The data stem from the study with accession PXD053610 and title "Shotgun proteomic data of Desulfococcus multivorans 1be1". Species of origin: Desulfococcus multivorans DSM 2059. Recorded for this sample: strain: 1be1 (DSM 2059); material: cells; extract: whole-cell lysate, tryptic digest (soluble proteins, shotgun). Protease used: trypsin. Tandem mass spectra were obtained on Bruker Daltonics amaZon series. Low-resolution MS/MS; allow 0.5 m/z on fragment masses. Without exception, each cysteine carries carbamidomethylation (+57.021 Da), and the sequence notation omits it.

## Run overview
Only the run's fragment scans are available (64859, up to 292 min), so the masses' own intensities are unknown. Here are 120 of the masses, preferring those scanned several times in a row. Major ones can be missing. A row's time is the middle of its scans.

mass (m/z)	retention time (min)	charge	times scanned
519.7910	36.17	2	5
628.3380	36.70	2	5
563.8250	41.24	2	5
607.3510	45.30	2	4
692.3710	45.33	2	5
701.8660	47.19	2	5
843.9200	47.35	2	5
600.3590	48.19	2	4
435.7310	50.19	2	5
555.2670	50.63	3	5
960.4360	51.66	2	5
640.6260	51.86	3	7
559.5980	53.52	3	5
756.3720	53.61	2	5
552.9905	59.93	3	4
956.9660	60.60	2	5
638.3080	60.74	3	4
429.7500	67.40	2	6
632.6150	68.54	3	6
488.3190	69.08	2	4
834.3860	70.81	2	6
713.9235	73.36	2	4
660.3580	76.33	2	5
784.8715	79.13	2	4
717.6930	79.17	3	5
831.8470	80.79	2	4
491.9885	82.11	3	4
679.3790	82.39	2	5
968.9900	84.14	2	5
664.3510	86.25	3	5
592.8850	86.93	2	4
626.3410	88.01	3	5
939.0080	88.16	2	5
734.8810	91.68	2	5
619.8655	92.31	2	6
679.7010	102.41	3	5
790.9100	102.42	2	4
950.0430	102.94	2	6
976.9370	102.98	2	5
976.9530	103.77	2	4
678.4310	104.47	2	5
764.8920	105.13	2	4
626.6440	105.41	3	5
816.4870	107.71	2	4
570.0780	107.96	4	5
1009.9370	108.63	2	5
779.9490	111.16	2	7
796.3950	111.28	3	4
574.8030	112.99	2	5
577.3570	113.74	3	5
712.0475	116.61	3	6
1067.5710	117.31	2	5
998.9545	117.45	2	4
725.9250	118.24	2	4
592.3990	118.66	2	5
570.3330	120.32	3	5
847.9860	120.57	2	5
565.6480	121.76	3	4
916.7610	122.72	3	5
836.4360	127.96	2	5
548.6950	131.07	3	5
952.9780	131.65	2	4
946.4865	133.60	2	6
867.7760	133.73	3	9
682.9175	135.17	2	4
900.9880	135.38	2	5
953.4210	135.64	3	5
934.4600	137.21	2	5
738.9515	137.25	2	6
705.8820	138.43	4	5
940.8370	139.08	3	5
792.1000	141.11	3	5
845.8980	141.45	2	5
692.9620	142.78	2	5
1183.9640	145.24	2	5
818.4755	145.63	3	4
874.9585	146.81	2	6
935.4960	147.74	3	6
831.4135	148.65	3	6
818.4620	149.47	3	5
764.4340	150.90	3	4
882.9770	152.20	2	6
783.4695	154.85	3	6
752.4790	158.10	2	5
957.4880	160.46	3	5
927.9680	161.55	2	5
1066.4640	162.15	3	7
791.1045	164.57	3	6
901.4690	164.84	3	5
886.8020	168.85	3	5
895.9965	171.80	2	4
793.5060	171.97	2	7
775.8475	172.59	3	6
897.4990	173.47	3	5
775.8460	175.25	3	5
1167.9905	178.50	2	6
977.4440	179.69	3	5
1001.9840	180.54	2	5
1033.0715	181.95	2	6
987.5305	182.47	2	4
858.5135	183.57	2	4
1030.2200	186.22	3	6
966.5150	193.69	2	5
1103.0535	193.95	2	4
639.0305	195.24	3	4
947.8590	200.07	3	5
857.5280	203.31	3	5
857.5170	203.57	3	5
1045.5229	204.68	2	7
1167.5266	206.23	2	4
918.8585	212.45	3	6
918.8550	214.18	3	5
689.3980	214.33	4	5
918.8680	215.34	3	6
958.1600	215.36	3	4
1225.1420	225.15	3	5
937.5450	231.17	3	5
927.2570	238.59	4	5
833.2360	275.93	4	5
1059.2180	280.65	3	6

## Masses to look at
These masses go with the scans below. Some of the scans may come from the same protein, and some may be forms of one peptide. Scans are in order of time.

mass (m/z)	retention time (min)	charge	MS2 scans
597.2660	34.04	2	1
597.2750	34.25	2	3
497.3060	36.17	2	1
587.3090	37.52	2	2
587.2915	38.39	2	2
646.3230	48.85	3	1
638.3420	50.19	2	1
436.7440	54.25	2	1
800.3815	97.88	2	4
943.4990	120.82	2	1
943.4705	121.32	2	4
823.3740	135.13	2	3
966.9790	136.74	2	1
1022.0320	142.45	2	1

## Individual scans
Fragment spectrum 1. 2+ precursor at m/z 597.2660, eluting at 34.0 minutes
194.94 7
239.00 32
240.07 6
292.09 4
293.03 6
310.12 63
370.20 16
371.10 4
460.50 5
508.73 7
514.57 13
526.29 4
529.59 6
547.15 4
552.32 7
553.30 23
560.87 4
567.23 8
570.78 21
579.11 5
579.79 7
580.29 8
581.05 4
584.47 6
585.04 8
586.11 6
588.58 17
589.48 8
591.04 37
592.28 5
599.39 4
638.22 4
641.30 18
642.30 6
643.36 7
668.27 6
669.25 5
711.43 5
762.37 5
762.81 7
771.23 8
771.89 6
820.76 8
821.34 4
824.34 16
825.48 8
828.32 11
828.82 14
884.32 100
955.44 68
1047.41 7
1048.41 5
Possible peptides:
- THMGVDQDYK, firm
Protein: Carbon monoxide dehydrogenase (dsmv_0559, S7UPC9)
Labelled peaks:
194.94 7 unknown
239.00 32 b2
240.07 6 unknown
292.09 4 y2-H2O
293.03 6 unknown
310.12 63 y2
370.20 16 b3
371.10 4 b3 isotope
460.50 5 unknown
508.73 7 unknown
514.57 13 unknown
526.29 4 b5
529.59 6 unknown
547.15 4 unknown
552.32 7 unknown
553.30 23 y4
560.87 4 unknown
567.23 8 unknown
570.78 21 unknown
579.11 5 unknown
579.79 7 unknown
580.29 8 unknown
581.05 4 unknown
584.47 6 unknown
585.04 8 unknown
586.11 6 unknown
588.58 17 precursor-H2O++
589.48 8 unknown
591.04 37 unknown
592.28 5 unknown
599.39 4 unknown
638.22 4 unknown
641.30 18 b6
642.30 6 b6 isotope
643.36 7 unknown
668.27 6 y5
669.25 5 unknown
711.43 5 unknown
762.37 5 unknown
762.81 7 unknown
771.23 8 unknown
771.89 6 unknown
820.76 8 unknown
821.34 4 unknown
824.34 16 y7
825.48 8 y7 isotope
828.32 11 unknown
828.82 14 unknown
884.32 100 b8
955.44 68 y8
1047.41 7 b9
1048.41 5 b9 isotope

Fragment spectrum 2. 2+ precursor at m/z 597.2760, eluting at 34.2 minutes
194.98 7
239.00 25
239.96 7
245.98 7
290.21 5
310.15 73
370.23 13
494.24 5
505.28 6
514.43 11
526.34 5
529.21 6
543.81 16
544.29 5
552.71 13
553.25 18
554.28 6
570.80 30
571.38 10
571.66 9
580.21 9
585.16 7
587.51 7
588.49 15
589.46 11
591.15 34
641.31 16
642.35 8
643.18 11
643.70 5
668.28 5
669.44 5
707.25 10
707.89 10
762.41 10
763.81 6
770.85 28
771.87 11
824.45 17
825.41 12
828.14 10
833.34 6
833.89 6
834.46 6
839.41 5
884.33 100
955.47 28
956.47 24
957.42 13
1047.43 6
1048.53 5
The same precursor as scan 1 and at about the same time. The peaks in common include that scan's b6, b8, b9, y2, y4, y5, y7 and y8.
Possible peptides:
- THMGVDQDYK, firm
Protein: Carbon monoxide dehydrogenase (dsmv_0559, S7UPC9)
Labelled peaks:
194.98 7 unknown
239.00 25 b2
239.96 7 unknown
245.98 7 unknown
290.21 5 unknown
310.15 73 y2
370.23 13 b3
494.24 5 unknown
505.28 6 unknown
514.43 11 unknown
526.34 5 b5
529.21 6 unknown
543.81 16 unknown
544.29 5 unknown
552.71 13 unknown
553.25 18 y4
554.28 6 y4 isotope
570.80 30 unknown
571.38 10 unknown
571.66 9 unknown
580.21 9 unknown
585.16 7 unknown
587.51 7 unknown
588.49 15 precursor-H2O++
589.46 11 unknown
591.15 34 unknown
641.31 16 b6
642.35 8 b6 isotope
643.18 11 unknown
643.70 5 unknown
668.28 5 y5
669.44 5 unknown
707.25 10 unknown
707.89 10 unknown
762.41 10 unknown
763.81 6 unknown
770.85 28 unknown
771.87 11 unknown
824.45 17 y7
825.41 12 unknown
828.14 10 unknown
833.34 6 unknown
833.89 6 unknown
834.46 6 unknown
839.41 5 unknown
884.33 100 b8
955.47 28 y8
956.47 24 unknown
957.42 13 unknown
1047.43 6 b9
1048.53 5 b9 isotope

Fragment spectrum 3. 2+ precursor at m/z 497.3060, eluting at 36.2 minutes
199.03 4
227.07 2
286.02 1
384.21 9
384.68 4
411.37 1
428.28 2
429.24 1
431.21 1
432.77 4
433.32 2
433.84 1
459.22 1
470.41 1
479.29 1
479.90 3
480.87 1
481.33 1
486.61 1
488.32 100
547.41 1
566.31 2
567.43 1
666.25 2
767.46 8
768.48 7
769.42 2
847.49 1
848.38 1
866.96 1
Possible peptides:
- LITTHPIAK, firm
Protein: Carbon monoxide dehydrogenase (dsmv_0559, S7UPC9)
Labelled peaks:
199.03 4 a2
227.07 2 b2
286.02 1 unknown
384.21 9 y7++
384.68 4 unknown
411.37 1 unknown
428.28 2 unknown
429.24 1 unknown
431.21 1 unknown
432.77 4 unknown
433.32 2 unknown
433.84 1 unknown
459.22 1 unknown
470.41 1 unknown
479.29 1 unknown
479.90 3 unknown
480.87 1 unknown
481.33 1 unknown
486.61 1 unknown
488.32 100 precursor-H2O++
547.41 1 unknown
566.31 2 b5
567.43 1 unknown
666.25 2 unknown
767.46 8 y7
768.48 7 unknown
769.42 2 unknown
847.49 1 b8
848.38 1 unknown
866.96 1 unknown

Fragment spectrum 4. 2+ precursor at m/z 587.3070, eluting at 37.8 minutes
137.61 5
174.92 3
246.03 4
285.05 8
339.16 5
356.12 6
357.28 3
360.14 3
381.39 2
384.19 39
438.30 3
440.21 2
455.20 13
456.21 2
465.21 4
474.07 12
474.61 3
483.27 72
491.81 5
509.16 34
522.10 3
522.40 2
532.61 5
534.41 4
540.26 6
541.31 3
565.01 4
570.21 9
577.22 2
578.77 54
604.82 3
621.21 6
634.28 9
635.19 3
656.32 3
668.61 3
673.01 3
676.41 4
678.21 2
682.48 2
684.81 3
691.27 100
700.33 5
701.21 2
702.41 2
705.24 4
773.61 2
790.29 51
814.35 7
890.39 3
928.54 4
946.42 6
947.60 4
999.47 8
Possible peptides:
- GVAGVVGCNNAR, firm
Protein: Carbon monoxide dehydrogenase (dsmv_0559, S7UPC9)
Labelled peaks:
137.61 5 unknown
174.92 3 unknown
246.03 4 y2
285.05 8 b4
339.16 5 unknown
356.12 6 a5
357.28 3 unknown
360.14 3 y3
381.39 2 unknown
384.19 39 b5
438.30 3 unknown
440.21 2 unknown
455.20 13 a6
456.21 2 unknown
465.21 4 b6-H2O
474.07 12 y4
474.61 3 unknown
483.27 72 b6
491.81 5 unknown
509.16 34 y10++
522.10 3 unknown
522.40 2 unknown
532.61 5 unknown
534.41 4 unknown
540.26 6 b7
541.31 3 unknown
565.01 4 unknown
570.21 9 unknown
577.22 2 unknown
578.77 54 unknown
604.82 3 unknown
621.21 6 unknown
634.28 9 y5
635.19 3 y5 isotope
656.32 3 unknown
668.61 3 unknown
673.01 3 unknown
676.41 4 unknown
678.21 2 unknown
682.48 2 unknown
684.81 3 unknown
691.27 100 y6
700.33 5 b8
701.21 2 b8 isotope
702.41 2 unknown
705.24 4 unknown
773.61 2 unknown
790.29 51 y7
814.35 7 b9
890.39 3 unknown
928.54 4 unknown
946.42 6 y9
947.60 4 y9 isotope
999.47 8 b11

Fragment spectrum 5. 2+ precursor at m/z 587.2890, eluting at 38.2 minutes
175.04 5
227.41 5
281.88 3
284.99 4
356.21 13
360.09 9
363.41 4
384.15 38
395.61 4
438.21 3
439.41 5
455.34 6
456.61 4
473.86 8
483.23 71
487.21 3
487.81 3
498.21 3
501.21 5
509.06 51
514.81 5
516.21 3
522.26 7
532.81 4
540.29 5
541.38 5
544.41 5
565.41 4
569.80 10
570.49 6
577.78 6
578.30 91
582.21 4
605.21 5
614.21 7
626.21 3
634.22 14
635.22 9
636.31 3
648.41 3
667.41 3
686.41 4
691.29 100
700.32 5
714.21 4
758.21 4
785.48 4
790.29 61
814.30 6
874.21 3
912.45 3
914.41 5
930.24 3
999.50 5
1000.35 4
The same precursor as scan 4 and at about the same time. The peaks in common include scan 4's b7, b8, b9, y3, y5, y6, y7 and y10++.
Possible peptides:
- GVAGVVGCNNAR, firm
Protein: Carbon monoxide dehydrogenase (dsmv_0559, S7UPC9)
Labelled peaks:
175.04 5 y1
227.41 5 unknown
281.88 3 unknown
284.99 4 unknown
356.21 13 a5
360.09 9 y3
363.41 4 unknown
384.15 38 b5
395.61 4 y7++
438.21 3 unknown
439.41 5 unknown
455.34 6 unknown
456.61 4 unknown
473.86 8 unknown
483.23 71 b6
487.21 3 unknown
487.81 3 unknown
498.21 3 unknown
501.21 5 unknown
509.06 51 y10++
514.81 5 unknown
516.21 3 unknown
522.26 7 b7-H2O
532.81 4 unknown
540.29 5 b7
541.38 5 unknown
544.41 5 unknown
565.41 4 unknown
569.80 10 unknown
570.49 6 unknown
577.78 6 unknown
578.30 91 precursor-H2O++
582.21 4 unknown
605.21 5 unknown
614.21 7 unknown
626.21 3 unknown
634.22 14 y5
635.22 9 unknown
636.31 3 unknown
648.41 3 unknown
667.41 3 unknown
686.41 4 unknown
691.29 100 y6
700.32 5 b8
714.21 4 unknown
758.21 4 unknown
785.48 4 unknown
790.29 61 y7
814.30 6 b9
874.21 3 unknown
912.45 3 unknown
914.41 5 unknown
930.24 3 unknown
999.50 5 unknown
1000.35 4 unknown

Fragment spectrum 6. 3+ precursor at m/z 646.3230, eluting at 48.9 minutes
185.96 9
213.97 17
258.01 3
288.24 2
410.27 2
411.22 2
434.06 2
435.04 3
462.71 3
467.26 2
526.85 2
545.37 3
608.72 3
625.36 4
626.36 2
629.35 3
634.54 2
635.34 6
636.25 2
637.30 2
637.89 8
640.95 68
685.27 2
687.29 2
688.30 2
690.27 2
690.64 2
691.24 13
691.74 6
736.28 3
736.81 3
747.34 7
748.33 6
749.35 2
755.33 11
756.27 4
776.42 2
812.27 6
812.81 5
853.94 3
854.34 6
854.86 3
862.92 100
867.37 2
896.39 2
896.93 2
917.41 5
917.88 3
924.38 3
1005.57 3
Possible peptides:
- NVTLKPCSIGNQGTCCK, firm
Protein: Carbon monoxide dehydrogenase (dsmv_0559, S7UPC9)
Labelled peaks:
185.96 9 a2
213.97 17 b2
258.01 3 unknown
288.24 2 unknown
410.27 2 b4-H2O
411.22 2 unknown
434.06 2 unknown
435.04 3 unknown
462.71 3 y8++
467.26 2 unknown
526.85 2 unknown
545.37 3 unknown
608.72 3 unknown
625.36 4 unknown
626.36 2 unknown
629.35 3 unknown
634.54 2 unknown
635.34 6 b6-H2O
636.25 2 b6-H2O isotope
637.30 2 unknown
637.89 8 unknown
640.95 68 unknown
685.27 2 unknown
687.29 2 unknown
688.30 2 unknown
690.27 2 unknown
690.64 2 unknown
691.24 13 y12++
691.74 6 unknown
736.28 3 unknown
736.81 3 unknown
747.34 7 unknown
748.33 6 unknown
749.35 2 unknown
755.33 11 y13++
756.27 4 unknown
776.42 2 unknown
812.27 6 unknown
812.81 5 unknown
853.94 3 unknown
854.34 6 unknown
854.86 3 unknown
862.92 100 unknown
867.37 2 y7
896.39 2 unknown
896.93 2 unknown
917.41 5 unknown
917.88 3 unknown
924.38 3 y8
1005.57 3 unknown

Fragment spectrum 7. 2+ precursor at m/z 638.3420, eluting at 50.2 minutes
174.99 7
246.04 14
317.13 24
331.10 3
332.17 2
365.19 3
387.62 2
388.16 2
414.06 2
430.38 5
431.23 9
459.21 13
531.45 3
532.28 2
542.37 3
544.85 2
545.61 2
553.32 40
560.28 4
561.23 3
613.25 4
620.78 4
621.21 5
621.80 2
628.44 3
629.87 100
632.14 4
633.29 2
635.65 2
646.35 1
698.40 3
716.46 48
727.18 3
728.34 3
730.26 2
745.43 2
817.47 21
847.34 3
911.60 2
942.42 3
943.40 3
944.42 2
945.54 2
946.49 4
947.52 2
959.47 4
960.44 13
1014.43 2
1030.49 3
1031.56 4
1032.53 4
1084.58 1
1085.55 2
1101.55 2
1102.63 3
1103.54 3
Possible peptides:
- GICGATANTIAAR, firm
Protein: Carbon monoxide dehydrogenase (dsmv_0559, S7UPC9)
Labelled peaks:
174.99 7 y1
246.04 14 y2
317.13 24 y3
331.10 3 b3
332.17 2 unknown
365.19 3 unknown
387.62 2 unknown
388.16 2 b4
414.06 2 unknown
430.38 5 y4
431.23 9 a5
459.21 13 b5
531.45 3 y5
532.28 2 unknown
542.37 3 b6-H2O
544.85 2 unknown
545.61 2 unknown
553.32 40 y11++
560.28 4 b6
561.23 3 unknown
613.25 4 b7-H2O
620.78 4 unknown
621.21 5 unknown
621.80 2 unknown
628.44 3 y6-NH3
629.87 100 unknown
632.14 4 unknown
633.29 2 unknown
635.65 2 unknown
646.35 1 unknown
698.40 3 y7-H2O
716.46 48 y7
727.18 3 unknown
728.34 3 unknown
730.26 2 unknown
745.43 2 b8
817.47 21 y8
847.34 3 unknown
911.60 2 unknown
942.42 3 b10-NH3
943.40 3 unknown
944.42 2 unknown
945.54 2 unknown
946.49 4 unknown
947.52 2 unknown
959.47 4 b10
960.44 13 unknown
1014.43 2 unknown
1030.49 3 b11
1031.56 4 unknown
1032.53 4 unknown
1084.58 1 unknown
1085.55 2 unknown
1101.55 2 b12
1102.63 3 unknown
1103.54 3 unknown

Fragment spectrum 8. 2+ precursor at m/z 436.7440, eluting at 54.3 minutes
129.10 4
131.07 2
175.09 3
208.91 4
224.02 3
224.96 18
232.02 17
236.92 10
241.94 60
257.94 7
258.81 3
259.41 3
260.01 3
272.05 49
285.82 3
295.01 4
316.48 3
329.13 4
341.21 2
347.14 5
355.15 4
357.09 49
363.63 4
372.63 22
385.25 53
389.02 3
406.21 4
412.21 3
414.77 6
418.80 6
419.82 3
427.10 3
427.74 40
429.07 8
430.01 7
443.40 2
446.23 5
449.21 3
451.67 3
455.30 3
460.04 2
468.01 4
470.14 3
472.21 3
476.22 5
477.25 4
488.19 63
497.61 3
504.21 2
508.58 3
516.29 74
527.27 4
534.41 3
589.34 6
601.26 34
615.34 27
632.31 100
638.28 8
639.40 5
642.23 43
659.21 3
Possible peptides:
- GAEVMIPR, good
Protein: Carbon monoxide dehydrogenase (dsmv_0559, S7UPC9)
Labelled peaks:
129.10 4 b2
131.07 2 unknown
175.09 3 y1
208.91 4 unknown
224.02 3 unknown
224.96 18 unknown
232.02 17 unknown
236.92 10 unknown
241.94 60 unknown
257.94 7 unknown
258.81 3 unknown
259.41 3 unknown
260.01 3 unknown
272.05 49 y2
285.82 3 unknown
295.01 4 unknown
316.48 3 unknown
329.13 4 unknown
341.21 2 unknown
347.14 5 unknown
355.15 4 unknown
357.09 49 b4
363.63 4 unknown
372.63 22 y6++
385.25 53 y3
389.02 3 unknown
406.21 4 unknown
412.21 3 unknown
414.77 6 unknown
418.80 6 unknown
419.82 3 unknown
427.10 3 unknown
427.74 40 precursor-H2O++
429.07 8 unknown
430.01 7 unknown
443.40 2 unknown
446.23 5 unknown
449.21 3 unknown
451.67 3 unknown
455.30 3 unknown
460.04 2 unknown
468.01 4 unknown
470.14 3 b5-H2O
472.21 3 unknown
476.22 5 unknown
477.25 4 unknown
488.19 63 b5
497.61 3 unknown
504.21 2 unknown
508.58 3 unknown
516.29 74 y4
527.27 4 unknown
534.41 3 unknown
589.34 6 unknown
601.26 34 b6
615.34 27 y5
632.31 100 unknown
638.28 8 unknown
639.40 5 unknown
642.23 43 unknown
659.21 3 unknown

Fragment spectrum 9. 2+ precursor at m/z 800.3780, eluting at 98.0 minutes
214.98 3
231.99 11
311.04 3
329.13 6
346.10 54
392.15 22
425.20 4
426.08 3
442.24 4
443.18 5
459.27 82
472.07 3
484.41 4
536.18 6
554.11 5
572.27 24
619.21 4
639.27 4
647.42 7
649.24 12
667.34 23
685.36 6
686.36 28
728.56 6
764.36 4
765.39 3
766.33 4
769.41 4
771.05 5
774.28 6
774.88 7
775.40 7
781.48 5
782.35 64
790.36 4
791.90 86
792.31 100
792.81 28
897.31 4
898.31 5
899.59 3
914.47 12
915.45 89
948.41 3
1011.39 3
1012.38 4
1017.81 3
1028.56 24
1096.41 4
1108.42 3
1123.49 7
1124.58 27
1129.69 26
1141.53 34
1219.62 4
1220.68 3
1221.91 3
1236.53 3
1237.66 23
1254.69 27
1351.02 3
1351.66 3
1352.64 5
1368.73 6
Possible peptides:
- GSYYTLNDNIINGR, firm
Protein: Carbon monoxide dehydrogenase (dsmv_0559, S7UPC9)
Labelled peaks:
214.98 3 unknown
231.99 11 y2
311.04 3 unknown
329.13 6 y3-NH3
346.10 54 y3
392.15 22 y7-H2O++
425.20 4 unknown
426.08 3 unknown
442.24 4 y4-NH3
443.18 5 a4
459.27 82 y4
472.07 3 unknown
484.41 4 unknown
536.18 6 unknown
554.11 5 unknown
572.27 24 b5 or y5
619.21 4 unknown
639.27 4 unknown
647.42 7 unknown
649.24 12 unknown
667.34 23 b6-H2O
685.36 6 b6
686.36 28 y6
728.56 6 y12++
764.36 4 unknown
765.39 3 unknown
766.33 4 unknown
769.41 4 unknown
771.05 5 unknown
774.28 6 unknown
774.88 7 unknown
775.40 7 unknown
781.48 5 b7-H2O
782.35 64 b7-NH3
790.36 4 unknown
791.90 86 unknown
792.31 100 precursor-NH3++
792.81 28 unknown
897.31 4 unknown
898.31 5 unknown
899.59 3 unknown
914.47 12 b8
915.45 89 y8
948.41 3 unknown
1011.39 3 unknown
1012.38 4 unknown
1017.81 3 unknown
1028.56 24 y9 or b9
1096.41 4 unknown
1108.42 3 unknown
1123.49 7 b10-H2O
1124.58 27 b10-NH3
1129.69 26 y10
1141.53 34 b10
1219.62 4 unknown
1220.68 3 unknown
1221.91 3 unknown
1236.53 3 b11-H2O
1237.66 23 b11-NH3
1254.69 27 b11
1351.02 3 unknown
1351.66 3 b12-NH3
1352.64 5 unknown
1368.73 6 b12

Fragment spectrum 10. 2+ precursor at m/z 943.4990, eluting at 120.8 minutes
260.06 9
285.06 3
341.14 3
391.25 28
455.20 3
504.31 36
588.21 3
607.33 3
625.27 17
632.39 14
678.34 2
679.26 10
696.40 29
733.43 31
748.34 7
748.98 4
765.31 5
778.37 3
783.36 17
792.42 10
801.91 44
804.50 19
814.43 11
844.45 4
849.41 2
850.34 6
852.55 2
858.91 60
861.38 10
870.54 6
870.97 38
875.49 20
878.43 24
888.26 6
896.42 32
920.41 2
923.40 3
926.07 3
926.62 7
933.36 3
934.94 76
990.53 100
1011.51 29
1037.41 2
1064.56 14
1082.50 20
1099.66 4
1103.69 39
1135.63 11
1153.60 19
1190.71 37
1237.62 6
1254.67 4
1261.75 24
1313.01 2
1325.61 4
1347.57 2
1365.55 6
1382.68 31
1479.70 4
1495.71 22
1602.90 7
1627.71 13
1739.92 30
Possible peptides:
- VANPQDASIDAATQIMIK, firm
Protein: Carbon monoxide dehydrogenase (dsmv_0559, S7UPC9)
Labelled peaks:
260.06 9 y2
285.06 3 b3
341.14 3 unknown
391.25 28 y3
455.20 3 unknown
504.31 36 y4
588.21 3 unknown
607.33 3 b6-H2O
625.27 17 b6
632.39 14 y5
678.34 2 b7-H2O
679.26 10 b7-NH3
696.40 29 b7
733.43 31 y6
748.34 7 unknown
748.98 4 unknown
765.31 5 b8-H2O
778.37 3 unknown
783.36 17 b8
792.42 10 y15-H2O++
801.91 44 unknown
804.50 19 y7
814.43 11 unknown
844.45 4 unknown
849.41 2 y16-H2O++
850.34 6 unknown
852.55 2 unknown
858.91 60 y16++
861.38 10 unknown
870.54 6 unknown
870.97 38 unknown
875.49 20 y8
878.43 24 b9-H2O
888.26 6 unknown
896.42 32 b9
920.41 2 unknown
923.40 3 unknown
926.07 3 unknown
926.62 7 unknown
933.36 3 unknown
934.94 76 unknown
990.53 100 y9
1011.51 29 b10
1037.41 2 unknown
1064.56 14 b11-H2O
1082.50 20 b11
1099.66 4 unknown
1103.69 39 y10
1135.63 11 b12-H2O
1153.60 19 b12
1190.71 37 y11
1237.62 6 b13-NH3
1254.67 4 b13
1261.75 24 y12
1313.01 2 unknown
1325.61 4 unknown
1347.57 2 unknown
1365.55 6 b14-NH3
1382.68 31 b14
1479.70 4 unknown
1495.71 22 b15
1602.90 7 unknown
1627.71 13 unknown
1739.92 30 b17

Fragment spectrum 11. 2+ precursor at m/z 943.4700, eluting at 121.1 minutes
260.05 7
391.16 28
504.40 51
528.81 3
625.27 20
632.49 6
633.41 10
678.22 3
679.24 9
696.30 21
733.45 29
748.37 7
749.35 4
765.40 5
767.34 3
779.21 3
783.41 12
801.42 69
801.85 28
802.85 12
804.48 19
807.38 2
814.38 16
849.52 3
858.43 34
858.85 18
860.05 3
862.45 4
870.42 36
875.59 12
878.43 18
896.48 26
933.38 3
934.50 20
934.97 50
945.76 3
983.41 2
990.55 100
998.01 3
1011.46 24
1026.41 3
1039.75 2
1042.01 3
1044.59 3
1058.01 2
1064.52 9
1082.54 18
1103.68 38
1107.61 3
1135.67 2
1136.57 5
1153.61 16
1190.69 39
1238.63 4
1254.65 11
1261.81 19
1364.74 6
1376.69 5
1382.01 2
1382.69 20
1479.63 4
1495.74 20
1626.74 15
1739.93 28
The same precursor as scan 10 and at about the same time. Recurring here: scan 10's y6, y7, y8, y9, y10, y11, y12 and y16++.
Possible peptides:
- VANPQDASIDAATQIMIK, firm
Protein: Carbon monoxide dehydrogenase (dsmv_0559, S7UPC9)
Labelled peaks:
260.05 7 unknown
391.16 28 y3
504.40 51 y4
528.81 3 unknown
625.27 20 b6
632.49 6 y5
633.41 10 unknown
678.22 3 b7-H2O
679.24 9 b7-NH3
696.30 21 b7
733.45 29 y6
748.37 7 unknown
749.35 4 unknown
765.40 5 b8-H2O
767.34 3 unknown
779.21 3 unknown
783.41 12 b8
801.42 69 y15++
801.85 28 unknown
802.85 12 unknown
804.48 19 y7
807.38 2 unknown
814.38 16 unknown
849.52 3 y16-H2O++
858.43 34 y16++
858.85 18 unknown
860.05 3 unknown
862.45 4 unknown
870.42 36 unknown
875.59 12 y8
878.43 18 b9-H2O
896.48 26 b9
933.38 3 unknown
934.50 20 unknown
934.97 50 precursor-H2O++
945.76 3 unknown
983.41 2 a10
990.55 100 y9
998.01 3 unknown
1011.46 24 b10
1026.41 3 unknown
1039.75 2 unknown
1042.01 3 unknown
1044.59 3 unknown
1058.01 2 unknown
1064.52 9 b11-H2O
1082.54 18 b11
1103.68 38 y10
1107.61 3 unknown
1135.67 2 b12-H2O
1136.57 5 b12-NH3
1153.61 16 b12
1190.69 39 y11
1238.63 4 unknown
1254.65 11 b13
1261.81 19 y12
1364.74 6 b14-H2O
1376.69 5 y13
1382.01 2 unknown
1382.69 20 b14
1479.63 4 unknown
1495.74 20 b15
1626.74 15 b16
1739.93 28 b17

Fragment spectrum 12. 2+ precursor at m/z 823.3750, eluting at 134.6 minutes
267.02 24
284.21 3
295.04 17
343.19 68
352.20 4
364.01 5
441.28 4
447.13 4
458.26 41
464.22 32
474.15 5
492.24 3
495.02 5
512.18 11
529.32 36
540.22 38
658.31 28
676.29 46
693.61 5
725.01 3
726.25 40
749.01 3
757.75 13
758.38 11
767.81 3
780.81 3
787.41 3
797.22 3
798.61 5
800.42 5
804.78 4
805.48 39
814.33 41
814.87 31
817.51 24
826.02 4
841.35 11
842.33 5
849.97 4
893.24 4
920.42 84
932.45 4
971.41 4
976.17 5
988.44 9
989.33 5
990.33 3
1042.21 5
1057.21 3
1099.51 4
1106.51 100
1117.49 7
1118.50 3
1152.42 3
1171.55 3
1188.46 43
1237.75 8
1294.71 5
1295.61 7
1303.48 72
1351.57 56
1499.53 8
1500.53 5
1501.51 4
Possible peptides:
- MYGGMWDFEADPVK, firm
Protein: Carbon monoxide dehydrogenase (dsmv_0559, S7UPC9)
Labelled peaks:
267.02 24 a2
284.21 3 unknown
295.04 17 b2
343.19 68 y3
352.20 4 b3
364.01 5 unknown
441.28 4 y4-NH3
447.13 4 unknown
458.26 41 y4
464.22 32 unknown
474.15 5 unknown
492.24 3 unknown
495.02 5 unknown
512.18 11 a5
529.32 36 y5
540.22 38 b5
658.31 28 y6
676.29 46 y12++
693.61 5 unknown
725.01 3 unknown
726.25 40 b6
749.01 3 unknown
757.75 13 y13++
758.38 11 unknown
767.81 3 unknown
780.81 3 unknown
787.41 3 y7-H2O
797.22 3 unknown
798.61 5 unknown
800.42 5 unknown
804.78 4 unknown
805.48 39 y7
814.33 41 precursor-H2O++
814.87 31 unknown
817.51 24 unknown
826.02 4 unknown
841.35 11 b7
842.33 5 b7 isotope
849.97 4 unknown
893.24 4 unknown
920.42 84 y8
932.45 4 unknown
971.41 4 unknown
976.17 5 unknown
988.44 9 b8
989.33 5 b8 isotope
990.33 3 unknown
1042.21 5 unknown
1057.21 3 unknown
1099.51 4 b9-H2O
1106.51 100 y9
1117.49 7 b9
1118.50 3 b9 isotope
1152.42 3 unknown
1171.55 3 unknown
1188.46 43 b10
1237.75 8 unknown
1294.71 5 y11
1295.61 7 unknown
1303.48 72 b11
1351.57 56 y12
1499.53 8 b13
1500.53 5 b13 isotope
1501.51 4 unknown

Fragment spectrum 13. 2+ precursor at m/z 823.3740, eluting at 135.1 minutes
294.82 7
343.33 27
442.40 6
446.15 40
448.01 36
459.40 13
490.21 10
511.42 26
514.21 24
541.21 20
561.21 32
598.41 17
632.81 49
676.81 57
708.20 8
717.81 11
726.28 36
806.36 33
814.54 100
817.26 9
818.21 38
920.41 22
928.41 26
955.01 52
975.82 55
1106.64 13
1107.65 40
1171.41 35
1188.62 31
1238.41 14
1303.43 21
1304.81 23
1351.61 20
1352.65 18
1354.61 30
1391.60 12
Same precursor as scan 12 and at about the same time. Shared peaks include scan 12's b6, b11, y3, y8, y9 and y12.
Possible peptides:
- MYGGMWDFEADPVK, good
Protein: Carbon monoxide dehydrogenase (dsmv_0559, S7UPC9)
Labelled peaks:
294.82 7 unknown
343.33 27 y3
442.40 6 unknown
446.15 40 unknown
448.01 36 unknown
459.40 13 unknown
490.21 10 unknown
511.42 26 unknown
514.21 24 unknown
541.21 20 unknown
561.21 32 unknown
598.41 17 unknown
632.81 49 unknown
676.81 57 unknown
708.20 8 b6-H2O
717.81 11 unknown
726.28 36 b6
806.36 33 unknown
814.54 100 precursor-H2O++
817.26 9 unknown
818.21 38 unknown
920.41 22 y8
928.41 26 unknown
955.01 52 unknown
975.82 55 unknown
1106.64 13 y9
1107.65 40 unknown
1171.41 35 unknown
1188.62 31 unknown
1238.41 14 unknown
1303.43 21 b11
1304.81 23 unknown
1351.61 20 y12
1352.65 18 y12 isotope
1354.61 30 unknown
1391.60 12 unknown

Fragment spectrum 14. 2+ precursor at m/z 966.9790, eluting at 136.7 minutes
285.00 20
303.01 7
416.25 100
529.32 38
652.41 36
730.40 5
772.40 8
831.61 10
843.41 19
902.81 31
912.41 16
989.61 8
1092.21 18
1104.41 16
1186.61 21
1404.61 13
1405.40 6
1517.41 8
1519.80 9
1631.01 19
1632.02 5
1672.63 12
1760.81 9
Possible peptides:
- GIQLSGICCTANEILQR, good
Protein: Carbon monoxide dehydrogenase (dsmv_0559, S7UPC9)
Labelled peaks:
285.00 20 y2-H2O
303.01 7 y2
416.25 100 y3
529.32 38 y4
652.41 36 b7-NH3
730.40 5 unknown
772.40 8 y6
831.61 10 unknown
843.41 19 y7
902.81 31 unknown
912.41 16 unknown
989.61 8 b9
1092.21 18 unknown
1104.41 16 y9
1186.61 21 unknown
1404.61 13 b13
1405.40 6 unknown
1517.41 8 b14
1519.80 9 unknown
1631.01 19 b15
1632.02 5 b15 isotope
1672.63 12 unknown
1760.81 9 unknown

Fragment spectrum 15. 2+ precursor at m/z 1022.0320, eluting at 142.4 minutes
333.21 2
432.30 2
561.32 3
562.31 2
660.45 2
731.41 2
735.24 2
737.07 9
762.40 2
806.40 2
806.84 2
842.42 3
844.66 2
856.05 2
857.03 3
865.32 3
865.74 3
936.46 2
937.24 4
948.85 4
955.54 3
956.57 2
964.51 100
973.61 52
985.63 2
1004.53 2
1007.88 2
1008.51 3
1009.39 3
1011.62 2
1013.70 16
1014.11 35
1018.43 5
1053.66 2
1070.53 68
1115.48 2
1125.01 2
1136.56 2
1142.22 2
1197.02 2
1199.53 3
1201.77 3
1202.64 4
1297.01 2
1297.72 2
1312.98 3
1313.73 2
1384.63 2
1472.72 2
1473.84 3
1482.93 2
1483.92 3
Possible peptides:
- DGAVLDRDIDEIAVEVGEK, firm
Protein: Carbon monoxide dehydrogenase (dsmv_0559, S7UPC9)
Labelled peaks:
333.21 2 y3
432.30 2 y4
561.32 3 y5
562.31 2 unknown
660.45 2 y6
731.41 2 y7
735.24 2 unknown
737.07 9 y13++
762.40 2 unknown
806.40 2 b15++
806.84 2 unknown
842.42 3 b8
844.66 2 y8
856.05 2 unknown
857.03 3 unknown
865.32 3 unknown
865.74 3 unknown
936.46 2 unknown
937.24 4 unknown
948.85 4 unknown
955.54 3 unknown
956.57 2 unknown
964.51 100 y18++
973.61 52 y9
985.63 2 unknown
1004.53 2 unknown
1007.88 2 unknown
1008.51 3 unknown
1009.39 3 unknown
1011.62 2 unknown
1013.70 16 unknown
1014.11 35 unknown
1018.43 5 unknown
1053.66 2 b10-NH3
1070.53 68 b10
1115.48 2 unknown
1125.01 2 unknown
1136.56 2 unknown
1142.22 2 unknown
1197.02 2 unknown
1199.53 3 b11
1201.77 3 y11
1202.64 4 unknown
1297.01 2 unknown
1297.72 2 unknown
1312.98 3 unknown
1313.73 2 unknown
1384.63 2 unknown
1472.72 2 unknown
1473.84 3 unknown
1482.93 2 unknown
1483.92 3 unknown

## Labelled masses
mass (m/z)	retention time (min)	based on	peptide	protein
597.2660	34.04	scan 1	THMGVDQDYK	Carbon monoxide dehydrogenase (S7UPC9)
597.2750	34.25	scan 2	THMGVDQDYK	Carbon monoxide dehydrogenase (S7UPC9)
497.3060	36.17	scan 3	LITTHPIAK	Carbon monoxide dehydrogenase (S7UPC9)
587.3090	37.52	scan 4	GVAGVVGCNNAR	Carbon monoxide dehydrogenase (S7UPC9)
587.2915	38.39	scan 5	GVAGVVGCNNAR	Carbon monoxide dehydrogenase (S7UPC9)
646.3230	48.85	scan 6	NVTLKPCSIGNQGTCCK	Carbon monoxide dehydrogenase (S7UPC9)
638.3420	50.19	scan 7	GICGATANTIAAR	Carbon monoxide dehydrogenase (S7UPC9)
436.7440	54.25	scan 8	GAEVMIPR	Carbon monoxide dehydrogenase (S7UPC9)
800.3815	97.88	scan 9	GSYYTLNDNIINGR	Carbon monoxide dehydrogenase (S7UPC9)
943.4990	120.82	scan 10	VANPQDASIDAATQIMIK	Carbon monoxide dehydrogenase (S7UPC9)
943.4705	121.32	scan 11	VANPQDASIDAATQIMIK	Carbon monoxide dehydrogenase (S7UPC9)
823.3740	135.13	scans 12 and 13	MYGGMWDFEADPVK	Carbon monoxide dehydrogenase (S7UPC9)
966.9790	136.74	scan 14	GIQLSGICCTANEILQR	Carbon monoxide dehydrogenase (S7UPC9)
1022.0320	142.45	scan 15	DGAVLDRDIDEIAVEVGEK	Carbon monoxide dehydrogenase (S7UPC9)

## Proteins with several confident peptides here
- Scans 1, 2, 3, 4, 5, 6, 7, 8, 9, 10, 11, 12, 13, 14 and 15: 11 peptides of Carbon monoxide dehydrogenase (dsmv_0559, S7UPC9). These scans cover residues 12-29, 43-59, 83-95, 154-172, 219-228, 312-328, 374-382, 417-424, 448-461, 464-475 and 622-635 of its 672 residues.